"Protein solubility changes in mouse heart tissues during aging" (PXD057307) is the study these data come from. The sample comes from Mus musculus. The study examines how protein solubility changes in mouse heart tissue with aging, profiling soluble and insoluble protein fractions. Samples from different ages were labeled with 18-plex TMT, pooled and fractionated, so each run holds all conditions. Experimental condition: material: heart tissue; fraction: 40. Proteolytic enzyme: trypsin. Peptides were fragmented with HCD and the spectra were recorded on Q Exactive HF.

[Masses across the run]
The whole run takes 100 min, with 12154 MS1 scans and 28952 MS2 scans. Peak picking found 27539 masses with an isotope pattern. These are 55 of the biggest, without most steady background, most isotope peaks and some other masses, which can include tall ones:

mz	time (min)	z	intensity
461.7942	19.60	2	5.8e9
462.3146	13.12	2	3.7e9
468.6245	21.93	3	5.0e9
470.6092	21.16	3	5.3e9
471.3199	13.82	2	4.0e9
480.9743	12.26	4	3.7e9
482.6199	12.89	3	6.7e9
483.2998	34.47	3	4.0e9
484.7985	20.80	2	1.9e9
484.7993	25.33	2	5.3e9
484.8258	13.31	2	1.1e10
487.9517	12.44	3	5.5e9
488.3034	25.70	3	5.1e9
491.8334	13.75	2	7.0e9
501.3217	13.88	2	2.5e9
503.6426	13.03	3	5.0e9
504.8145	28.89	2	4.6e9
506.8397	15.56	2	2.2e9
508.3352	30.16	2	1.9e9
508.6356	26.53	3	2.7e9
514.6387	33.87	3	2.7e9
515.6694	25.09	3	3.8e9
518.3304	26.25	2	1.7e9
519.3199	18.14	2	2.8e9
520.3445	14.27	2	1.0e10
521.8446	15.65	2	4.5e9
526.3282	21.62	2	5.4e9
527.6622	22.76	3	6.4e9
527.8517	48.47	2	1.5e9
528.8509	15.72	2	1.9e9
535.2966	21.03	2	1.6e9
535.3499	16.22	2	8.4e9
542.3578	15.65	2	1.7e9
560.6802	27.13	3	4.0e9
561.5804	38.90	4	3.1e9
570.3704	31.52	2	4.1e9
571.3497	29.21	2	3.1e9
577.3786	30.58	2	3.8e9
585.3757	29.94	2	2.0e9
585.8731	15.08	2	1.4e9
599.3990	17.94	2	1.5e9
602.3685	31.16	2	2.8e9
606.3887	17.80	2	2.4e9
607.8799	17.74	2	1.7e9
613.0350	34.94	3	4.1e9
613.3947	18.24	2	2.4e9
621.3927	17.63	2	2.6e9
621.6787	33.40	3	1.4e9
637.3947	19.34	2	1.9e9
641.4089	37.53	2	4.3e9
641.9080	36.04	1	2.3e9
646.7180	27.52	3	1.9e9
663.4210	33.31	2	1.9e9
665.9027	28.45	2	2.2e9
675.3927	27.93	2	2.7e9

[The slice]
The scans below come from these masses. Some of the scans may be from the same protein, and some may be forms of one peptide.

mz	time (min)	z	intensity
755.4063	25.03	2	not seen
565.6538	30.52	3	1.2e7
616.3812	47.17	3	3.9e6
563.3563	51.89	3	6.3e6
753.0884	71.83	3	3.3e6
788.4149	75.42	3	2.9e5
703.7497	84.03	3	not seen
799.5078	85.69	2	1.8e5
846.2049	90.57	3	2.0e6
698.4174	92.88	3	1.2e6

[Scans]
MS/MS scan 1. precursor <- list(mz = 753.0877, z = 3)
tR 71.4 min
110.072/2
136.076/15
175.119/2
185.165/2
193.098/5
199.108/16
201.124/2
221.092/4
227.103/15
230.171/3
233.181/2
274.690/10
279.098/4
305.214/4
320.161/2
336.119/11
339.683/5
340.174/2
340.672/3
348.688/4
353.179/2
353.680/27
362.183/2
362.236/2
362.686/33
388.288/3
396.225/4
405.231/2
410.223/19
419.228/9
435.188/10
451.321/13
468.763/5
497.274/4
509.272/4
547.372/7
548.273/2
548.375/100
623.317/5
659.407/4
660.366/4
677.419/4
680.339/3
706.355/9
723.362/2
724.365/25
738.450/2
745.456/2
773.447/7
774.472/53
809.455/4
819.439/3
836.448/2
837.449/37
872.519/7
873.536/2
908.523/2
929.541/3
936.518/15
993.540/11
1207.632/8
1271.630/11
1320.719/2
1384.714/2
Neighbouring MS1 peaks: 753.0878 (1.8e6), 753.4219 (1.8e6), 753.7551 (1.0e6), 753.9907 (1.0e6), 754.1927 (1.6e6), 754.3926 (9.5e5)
Ions assigned: 136.076 is Imm-Y, 193.098 is int(GY-CO), 199.108 is int(PE-CO), 221.092 is int(GY), 227.103 is int(PE), 274.690 is y2²⁺, 279.098 is int(YD), 305.214 is tag ion, 320.161 is int(VGY), 336.119 is int(GYD), 362.236 is b1, 435.188 is int(VGYD), 451.321 is y1, 509.272 is b2, 548.375 is y2, 623.317 is b3, 659.407 is y3-H2O, 660.366 is b4-CH4SO, 677.419 is y3, 706.355 is b4-H2O, 724.365 is b4, 773.447 is b5-CH4SO, 774.472 is y4, 809.455 is y12-NH3²⁺, 819.439 is b5-H2O, 837.449 is b5, 872.519 is b6-CH4SO, 873.536 is y5, 908.523 is a6, 929.541 is b7-CH4SO, 936.518 is b6, 993.540 is b7, 1207.632 is b9-CH4SO, 1271.630 is b9, 1320.719 is b10-CH4SO, 1384.714 is b10
Assignment: (tmtpro)-GM(ox)NTLVGYDLVPEPK(tmtpro)
Assignment confidence: secure
Other contenders: -
From: Cytochrome c oxidase subunit 5A, mitochondrial (Cox5a, P12787)

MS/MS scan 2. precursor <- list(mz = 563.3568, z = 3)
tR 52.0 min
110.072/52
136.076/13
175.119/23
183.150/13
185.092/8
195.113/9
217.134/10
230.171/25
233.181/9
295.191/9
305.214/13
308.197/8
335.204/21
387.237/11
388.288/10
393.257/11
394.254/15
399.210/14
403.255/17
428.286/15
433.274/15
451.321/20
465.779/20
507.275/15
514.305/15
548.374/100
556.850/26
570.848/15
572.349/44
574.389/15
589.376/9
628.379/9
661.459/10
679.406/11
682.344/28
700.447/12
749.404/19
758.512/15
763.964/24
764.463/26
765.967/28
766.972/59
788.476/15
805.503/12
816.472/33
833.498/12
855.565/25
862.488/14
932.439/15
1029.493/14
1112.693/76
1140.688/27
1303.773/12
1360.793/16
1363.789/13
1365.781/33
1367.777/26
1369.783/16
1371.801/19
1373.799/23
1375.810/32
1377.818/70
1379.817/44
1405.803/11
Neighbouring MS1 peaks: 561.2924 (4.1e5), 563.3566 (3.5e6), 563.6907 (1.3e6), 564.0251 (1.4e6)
Ions assigned: 295.191 is b3²⁺, 305.214 is tag ion, 308.197 is int(PPL), 335.204 is b4-NH3²⁺, 428.286 is y5²⁺, 433.274 is b2, 451.321 is y1, 465.779 is b6²⁺, 514.305 is b7²⁺, 548.374 is y2, 570.848 is b8²⁺, 572.349 is b3-NH3, 589.376 is b3, 661.459 is y3, 758.512 is y4, 805.503 is a5, 816.472 is b5-NH3, 833.498 is b5, 855.565 is y5, 1112.693 is a8, 1140.688 is b8
Assignment: (tmtpro)-GARPFPPLPK(tmtpro)
Assignment confidence: secure
Other contenders: -
From: Myosin light chain kinase 3 (Mylk3, Q3UIZ8)

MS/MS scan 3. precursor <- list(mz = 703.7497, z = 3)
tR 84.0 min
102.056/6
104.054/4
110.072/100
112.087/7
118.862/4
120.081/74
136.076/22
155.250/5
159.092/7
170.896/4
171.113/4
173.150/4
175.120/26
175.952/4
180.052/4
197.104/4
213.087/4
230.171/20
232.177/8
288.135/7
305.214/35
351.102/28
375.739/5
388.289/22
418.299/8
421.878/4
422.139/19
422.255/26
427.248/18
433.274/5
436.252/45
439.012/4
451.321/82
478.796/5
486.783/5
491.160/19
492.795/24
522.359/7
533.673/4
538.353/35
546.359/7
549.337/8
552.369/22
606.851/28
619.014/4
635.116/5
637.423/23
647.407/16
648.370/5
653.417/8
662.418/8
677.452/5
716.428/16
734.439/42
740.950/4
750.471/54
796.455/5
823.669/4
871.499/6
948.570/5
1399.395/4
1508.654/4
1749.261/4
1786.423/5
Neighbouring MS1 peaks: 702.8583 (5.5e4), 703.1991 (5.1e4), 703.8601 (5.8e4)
Ions assigned: 104.054 is Imm-M, 110.072 is Imm-H, 305.214 is tag ion, 427.248 is b5-H2O²⁺, 433.274 is b1, 436.252 is b5²⁺, 451.321 is y1, 492.795 is b6²⁺, 538.353 is y2, 546.359 is b2, 549.337 is b7²⁺, 606.851 is b8²⁺, 637.423 is y3, 647.407 is b3, 716.428 is b4-H2O, 734.439 is b4, 871.499 is b5, 948.570 is y6-CH4SO
Assignment: (tmtpro)-QITSHLLDM(ox)LVSK(tmtpro)
Assignment confidence: secure
Other contenders: -
From: Protein unc-45 homolog B (Unc45b, Q8CGY6)

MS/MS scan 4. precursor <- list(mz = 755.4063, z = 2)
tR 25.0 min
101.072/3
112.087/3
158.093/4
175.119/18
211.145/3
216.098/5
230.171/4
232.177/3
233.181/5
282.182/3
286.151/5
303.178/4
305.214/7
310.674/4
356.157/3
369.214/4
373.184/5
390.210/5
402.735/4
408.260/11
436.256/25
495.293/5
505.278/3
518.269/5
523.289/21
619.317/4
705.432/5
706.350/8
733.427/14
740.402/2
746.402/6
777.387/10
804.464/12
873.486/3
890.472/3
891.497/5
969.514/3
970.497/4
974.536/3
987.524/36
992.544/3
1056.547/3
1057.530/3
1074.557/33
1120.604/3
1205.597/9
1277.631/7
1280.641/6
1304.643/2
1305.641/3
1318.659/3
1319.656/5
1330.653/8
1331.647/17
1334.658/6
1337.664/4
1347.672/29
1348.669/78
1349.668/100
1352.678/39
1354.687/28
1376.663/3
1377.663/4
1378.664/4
Ions assigned: 101.072 is Imm-Q, 112.087 is Imm-R-NH3, 158.093 is y1-NH3, 175.119 is y1, 282.182 is int(PLA), 286.151 is y2-NH3, 303.178 is y2, 305.214 is tag ion, 369.214 is int(SPLA), 373.184 is y3-NH3, 390.210 is y3, 408.260 is a1, 436.256 is b1, 495.293 is a2, 505.278 is b2-H2O, 518.269 is y4, 523.289 is b2, 619.317 is y5, 705.432 is a4, 706.350 is y6, 733.427 is b4, 746.402 is precursor-H2O²⁺, 777.387 is y7, 804.464 is b5, 873.486 is b6-H2O, 890.472 is y8, 891.497 is b6, 969.514 is y9-H2O, 970.497 is y9-NH3, 974.536 is b7-H2O, 987.524 is y9, 992.544 is b7, 1056.547 is y10-H2O, 1057.530 is y10-NH3, 1074.557 is y10, 1120.604 is b8, 1318.659 is b10-NH3, 1319.656 is b10-NH3+i
Assignment: (tmtpro)-MSPLASTQSQR
Assignment confidence: secure
Other contenders: -
From: Endonuclease domain-containing 1 protein (Endod1, Q8C522)

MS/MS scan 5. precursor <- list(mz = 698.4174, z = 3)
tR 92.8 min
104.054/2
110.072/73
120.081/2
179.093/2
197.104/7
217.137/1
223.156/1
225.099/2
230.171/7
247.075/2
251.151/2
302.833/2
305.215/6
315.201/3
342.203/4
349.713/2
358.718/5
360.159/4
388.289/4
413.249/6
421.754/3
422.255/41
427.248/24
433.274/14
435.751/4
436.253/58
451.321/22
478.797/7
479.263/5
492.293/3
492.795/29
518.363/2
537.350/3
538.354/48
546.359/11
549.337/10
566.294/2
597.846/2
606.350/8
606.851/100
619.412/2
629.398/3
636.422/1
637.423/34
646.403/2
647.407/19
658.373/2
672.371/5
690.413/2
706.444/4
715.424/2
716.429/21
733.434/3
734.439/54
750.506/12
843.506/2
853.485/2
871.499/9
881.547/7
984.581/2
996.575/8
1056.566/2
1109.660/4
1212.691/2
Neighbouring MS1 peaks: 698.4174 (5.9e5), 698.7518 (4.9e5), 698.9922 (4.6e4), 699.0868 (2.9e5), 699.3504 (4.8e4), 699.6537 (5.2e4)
Against scan 3, the neutral mass is about 16.00 Da lighter. Recurring here: scan 3's b5, b5²⁺, b6²⁺, b7²⁺, b8²⁺, y1, y2 and y3.
Ions assigned: 104.054 is Imm-M, 110.072 is Imm-H, 197.104 is int(SH-CO), 223.156 is int(HL-CO), 225.099 is int(SH), 247.075 is int(DM), 251.151 is int(HL), 305.215 is tag ion, 342.203 is int(LLD), 360.159 is int(LDM), 427.248 is b5-H2O²⁺, 433.274 is b1, 436.253 is b5²⁺, 451.321 is y1, 479.263 is int(HLLD), 492.795 is b6²⁺, 518.363 is a2, 538.354 is y2, 546.359 is b2, 549.337 is b7²⁺, 597.846 is b8-H2O²⁺, 606.851 is b8²⁺, 619.412 is a3, 629.398 is b3-H2O, 637.423 is y3, 647.407 is b3, 672.371 is b9²⁺, 706.444 is a4, 716.429 is b4-H2O, 734.439 is b4, 750.506 is y4, 843.506 is a5, 853.485 is b5-H2O, 871.499 is b5, 881.547 is y5, 984.581 is b6, 996.575 is y6, 1109.660 is y7, 1212.691 is b8
Assignment: (tmtpro)-QITSHLLDMLVSK(tmtpro)
Assignment confidence: secure
Other contenders: -
From: Protein unc-45 homolog B (Unc45b, Q8CGY6)

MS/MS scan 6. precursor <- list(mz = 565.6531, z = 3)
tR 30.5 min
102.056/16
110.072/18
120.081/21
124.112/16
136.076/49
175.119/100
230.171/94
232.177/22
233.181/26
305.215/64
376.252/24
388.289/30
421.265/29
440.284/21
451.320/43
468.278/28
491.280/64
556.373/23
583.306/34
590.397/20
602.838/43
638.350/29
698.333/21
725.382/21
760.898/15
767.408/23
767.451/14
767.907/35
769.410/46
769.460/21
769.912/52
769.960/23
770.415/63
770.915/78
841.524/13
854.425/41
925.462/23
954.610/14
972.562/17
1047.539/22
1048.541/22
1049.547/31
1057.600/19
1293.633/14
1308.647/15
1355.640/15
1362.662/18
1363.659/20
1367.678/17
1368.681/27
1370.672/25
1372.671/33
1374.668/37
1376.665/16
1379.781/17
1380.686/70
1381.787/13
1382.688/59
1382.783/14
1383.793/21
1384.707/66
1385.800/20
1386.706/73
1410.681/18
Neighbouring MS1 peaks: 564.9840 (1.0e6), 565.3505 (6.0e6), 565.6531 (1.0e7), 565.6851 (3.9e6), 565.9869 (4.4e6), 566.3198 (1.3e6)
Ions assigned: 102.056 is Imm-E, 120.081 is Imm-F, 136.076 is Imm-Y, 175.119 is y1, 305.215 is tag ion, 376.252 is b1, 421.265 is y4²⁺, 491.280 is b2, 590.397 is y2-NH3, 602.838 is y7²⁺, 638.350 is b3, 725.382 is b4, 841.524 is y4, 854.425 is b5, 925.462 is b6, 1057.600 is y6
Assignment: (tmtpro)-ADFSEAYK(tmtpro)R
Assignment confidence: secure
Other contenders: -
From: 2',3'-cyclic-nucleotide 3'-phosphodiesterase (Cnp, P16330)

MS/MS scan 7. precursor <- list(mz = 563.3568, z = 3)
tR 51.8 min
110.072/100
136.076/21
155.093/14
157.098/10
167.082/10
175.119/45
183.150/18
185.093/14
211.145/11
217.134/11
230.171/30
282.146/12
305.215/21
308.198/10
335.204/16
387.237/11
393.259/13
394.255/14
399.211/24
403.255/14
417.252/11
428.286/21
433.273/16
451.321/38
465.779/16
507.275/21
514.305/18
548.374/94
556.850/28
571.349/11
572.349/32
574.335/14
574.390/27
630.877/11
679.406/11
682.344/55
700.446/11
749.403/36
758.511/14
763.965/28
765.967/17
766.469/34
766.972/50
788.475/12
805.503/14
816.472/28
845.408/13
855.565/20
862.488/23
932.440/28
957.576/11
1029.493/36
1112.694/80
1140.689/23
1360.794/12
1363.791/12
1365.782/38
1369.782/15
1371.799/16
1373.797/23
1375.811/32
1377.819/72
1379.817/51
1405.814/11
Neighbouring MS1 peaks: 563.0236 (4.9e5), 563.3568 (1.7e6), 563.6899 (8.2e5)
The same precursor as scan 2 and at about the same time. The peaks in common include that scan's b6²⁺, b7²⁺, b8, y1, y2, y4, y5 and y5²⁺.
Ions assigned: 305.215 is tag ion, 308.198 is int(PPL), 335.204 is b4-NH3²⁺, 417.252 is b5²⁺, 428.286 is y5²⁺, 433.273 is b2, 451.321 is y1, 465.779 is b6²⁺, 514.305 is b7²⁺, 548.374 is y2, 572.349 is b3-NH3, 758.511 is y4, 816.472 is b5-NH3, 855.565 is y5, 1112.694 is a8, 1140.689 is b8
Assignment: (tmtpro)-GARPFPPLPK(tmtpro)
Assignment confidence: secure
Other contenders: -
From: Myosin light chain kinase 3 (Mylk3, Q3UIZ8)

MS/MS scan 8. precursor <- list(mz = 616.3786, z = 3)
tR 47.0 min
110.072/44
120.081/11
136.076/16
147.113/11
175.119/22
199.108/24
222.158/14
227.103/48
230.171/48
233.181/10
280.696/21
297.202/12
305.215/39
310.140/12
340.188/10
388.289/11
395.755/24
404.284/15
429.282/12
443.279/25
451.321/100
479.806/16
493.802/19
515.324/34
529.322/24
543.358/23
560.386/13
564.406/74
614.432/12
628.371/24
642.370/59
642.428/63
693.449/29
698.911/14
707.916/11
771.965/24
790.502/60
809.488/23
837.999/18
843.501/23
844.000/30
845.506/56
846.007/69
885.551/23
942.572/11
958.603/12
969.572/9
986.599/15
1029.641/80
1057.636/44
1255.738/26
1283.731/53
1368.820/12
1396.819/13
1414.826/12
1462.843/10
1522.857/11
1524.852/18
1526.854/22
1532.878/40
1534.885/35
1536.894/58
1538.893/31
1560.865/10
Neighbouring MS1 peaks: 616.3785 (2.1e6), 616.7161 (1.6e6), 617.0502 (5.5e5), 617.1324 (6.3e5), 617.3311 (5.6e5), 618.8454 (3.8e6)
Ions assigned: 199.108 is int(PE-CO), 227.103 is int(PE), 280.696 is b2²⁺, 305.215 is tag ion, 340.188 is int(PEL), 395.755 is y4²⁺, 404.284 is b1, 443.279 is b5²⁺, 451.321 is y1, 493.802 is b6²⁺, 529.322 is b7²⁺, 543.358 is b2-NH3, 560.386 is b2, 564.406 is y2, 642.370 is b9²⁺, 642.428 is b3-NH3, 693.449 is y3, 698.911 is b10²⁺, 790.502 is y4, 885.551 is b5, 958.603 is a6, 969.572 is b6-NH3, 986.599 is b6, 1029.641 is a7, 1057.636 is b7, 1255.738 is a9, 1283.731 is b9, 1368.820 is a10, 1396.819 is b10
Assignment: (tmtpro)-VRVPETAPELK(tmtpro)
Assignment confidence: probable
Other contenders: -
From: E3 ubiquitin-protein ligase UBR3 (Ubr3, Q5U430)

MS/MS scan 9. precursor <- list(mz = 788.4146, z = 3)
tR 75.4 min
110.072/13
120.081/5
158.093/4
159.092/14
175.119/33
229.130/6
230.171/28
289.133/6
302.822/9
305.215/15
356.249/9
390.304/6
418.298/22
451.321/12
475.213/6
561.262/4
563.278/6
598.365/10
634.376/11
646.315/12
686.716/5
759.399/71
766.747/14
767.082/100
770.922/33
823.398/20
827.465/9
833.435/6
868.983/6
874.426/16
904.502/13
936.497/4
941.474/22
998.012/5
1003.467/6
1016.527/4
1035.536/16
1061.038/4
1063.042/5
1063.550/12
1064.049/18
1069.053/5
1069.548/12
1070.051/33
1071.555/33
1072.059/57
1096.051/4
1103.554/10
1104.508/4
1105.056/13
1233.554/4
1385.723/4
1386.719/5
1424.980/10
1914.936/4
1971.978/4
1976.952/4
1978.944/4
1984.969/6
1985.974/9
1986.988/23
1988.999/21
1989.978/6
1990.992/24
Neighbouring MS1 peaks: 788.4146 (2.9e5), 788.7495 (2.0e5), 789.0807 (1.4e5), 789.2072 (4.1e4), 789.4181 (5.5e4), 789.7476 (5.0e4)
Ions assigned: 158.093 is y1-NH3, 159.092 is Imm-W, 175.119 is y1, 289.133 is y2-NH3, 305.215 is tag ion, 390.304 is a1, 418.298 is b1, 475.213 is y3-NH3, 563.278 is y4, 598.365 is b5²⁺, 634.376 is b3, 646.315 is y5-CH4SO, 759.399 is y6-CH4SO, 767.082 is precursor-CH4SO³⁺, 770.922 is b8²⁺, 823.398 is y6, 827.465 is b9²⁺, 874.426 is y7-CH4SO, 936.497 is b11²⁺, 1003.467 is y8-CH4SO, 1233.554 is y10-CH4SO
Assignment: (tmtpro)-LSEK(tmtpro)ETEDLM(ox)AWMR
Assignment confidence: secure
Other contenders: -
From: Heat shock protein 75 kDa, mitochondrial (Trap1, Q9CQN1)

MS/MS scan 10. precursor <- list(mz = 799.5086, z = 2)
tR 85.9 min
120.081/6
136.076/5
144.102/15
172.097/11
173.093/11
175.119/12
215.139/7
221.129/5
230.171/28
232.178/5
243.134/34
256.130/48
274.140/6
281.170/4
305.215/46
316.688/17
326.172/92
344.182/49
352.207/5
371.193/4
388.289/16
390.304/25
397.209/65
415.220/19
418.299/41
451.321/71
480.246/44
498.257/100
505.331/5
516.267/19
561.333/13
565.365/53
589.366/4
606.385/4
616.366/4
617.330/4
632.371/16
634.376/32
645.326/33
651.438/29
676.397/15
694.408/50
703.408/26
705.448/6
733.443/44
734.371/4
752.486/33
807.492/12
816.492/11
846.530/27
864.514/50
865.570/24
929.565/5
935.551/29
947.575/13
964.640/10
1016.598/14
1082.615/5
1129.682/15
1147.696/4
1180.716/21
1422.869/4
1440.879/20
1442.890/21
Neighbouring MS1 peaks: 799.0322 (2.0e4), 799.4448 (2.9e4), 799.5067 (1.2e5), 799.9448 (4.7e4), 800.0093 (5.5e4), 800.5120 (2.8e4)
Ions assigned: 305.215 is tag ion, 390.304 is a1, 418.299 is b1, 451.321 is y1, 505.331 is b2, 606.385 is a3, 616.366 is b3-H2O, 634.376 is b3, 651.438 is y3, 705.448 is a4, 733.443 is b4, 752.486 is y4, 846.530 is b5, 865.570 is y5, 929.565 is b6-H2O, 947.575 is b6, 964.640 is y6, 1016.598 is b7-H2O, 1129.682 is b8-H2O, 1147.696 is b8, 1180.716 is y8
Assignment: (tmtpro)-ISEVLTSLK(tmtpro)
Assignment confidence: secure
Other contenders: -
From: Myosin light chain kinase 3 (Mylk3, Q3UIZ8)

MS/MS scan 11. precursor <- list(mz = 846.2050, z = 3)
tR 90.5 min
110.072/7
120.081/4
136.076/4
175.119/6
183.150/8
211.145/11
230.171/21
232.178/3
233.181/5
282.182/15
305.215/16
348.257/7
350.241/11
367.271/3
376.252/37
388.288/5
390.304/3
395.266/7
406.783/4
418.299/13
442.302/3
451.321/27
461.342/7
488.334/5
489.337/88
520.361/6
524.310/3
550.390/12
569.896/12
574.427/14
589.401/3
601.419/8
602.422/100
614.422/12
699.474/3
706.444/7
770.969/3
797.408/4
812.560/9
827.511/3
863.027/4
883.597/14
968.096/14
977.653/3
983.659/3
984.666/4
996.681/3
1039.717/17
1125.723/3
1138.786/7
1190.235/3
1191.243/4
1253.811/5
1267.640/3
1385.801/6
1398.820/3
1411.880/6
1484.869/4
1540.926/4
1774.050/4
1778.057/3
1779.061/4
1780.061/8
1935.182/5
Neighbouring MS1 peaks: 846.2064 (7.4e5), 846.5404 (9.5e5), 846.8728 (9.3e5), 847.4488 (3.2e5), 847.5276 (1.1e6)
Ions assigned: 183.150 is int(IP-CO), 211.145 is int(IP), 282.182 is int(PLA), 305.215 is tag ion, 348.257 is a1, 376.252 is b1, 395.266 is int(IPLA), 451.321 is y1, 461.342 is a2, 489.337 is b2, 520.361 is y4²⁺, 524.310 is int(PLALE), 550.390 is y2, 569.896 is y5²⁺, 574.427 is a3, 589.401 is int(VGK(tmtpro)), 602.422 is b3, 699.474 is b4, 706.444 is y8²⁺, 770.969 is y9²⁺, 812.560 is b5, 827.511 is y10²⁺, 863.027 is y11²⁺, 883.597 is b6, 968.096 is y13²⁺, 996.681 is b7, 1039.717 is y4, 1125.723 is b8, 1138.786 is y5, 1253.811 is y6, 1398.820 is b11, 1411.880 is y8, 1540.926 is y9, 1935.182 is y13
Assignment: (tmtpro)-ALIPLALEGTDVGK(tmtpro)VK(tmtpro)
Assignment confidence: secure
Other contenders: -
From: Protein unc-45 homolog B (Unc45b, Q8CGY6)

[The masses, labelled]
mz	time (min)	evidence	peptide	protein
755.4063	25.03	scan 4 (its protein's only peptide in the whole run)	(tmtpro)-MSPLASTQSQR	Endod1 (rests on one peptide)
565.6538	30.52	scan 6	(tmtpro)-ADFSEAYK(tmtpro)R	Cnp
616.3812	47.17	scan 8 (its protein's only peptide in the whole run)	(tmtpro)-VRVPETAPELK(tmtpro)	Ubr3 (rests on one peptide)
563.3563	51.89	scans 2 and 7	(tmtpro)-GARPFPPLPK(tmtpro)	Mylk3
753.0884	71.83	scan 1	(tmtpro)-GM(ox)NTLVGYDLVPEPK(tmtpro)	Cox5a
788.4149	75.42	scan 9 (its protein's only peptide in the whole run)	(tmtpro)-LSEK(tmtpro)ETEDLM(ox)AWMR	Trap1 (rests on one peptide)
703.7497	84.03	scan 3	(tmtpro)-QITSHLLDM(ox)LVSK(tmtpro)	Unc45b
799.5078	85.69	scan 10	(tmtpro)-ISEVLTSLK(tmtpro)	Mylk3
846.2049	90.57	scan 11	(tmtpro)-ALIPLALEGTDVGK(tmtpro)VK(tmtpro)	Unc45b
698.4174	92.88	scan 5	(tmtpro)-QITSHLLDMLVSK(tmtpro)	Unc45b

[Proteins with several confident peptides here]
- Scans 2, 7 and 10: 2 peptides of Myosin light chain kinase 3 (Mylk3, Q3UIZ8). These scans cover residues 271-279 and 372-381 of its 795 residues.
- Scans 3, 5 and 11: 2 peptides of Protein unc-45 homolog B (Unc45b, Q8CGY6). These scans cover residues 277-289 and 678-693 of its 931 residues.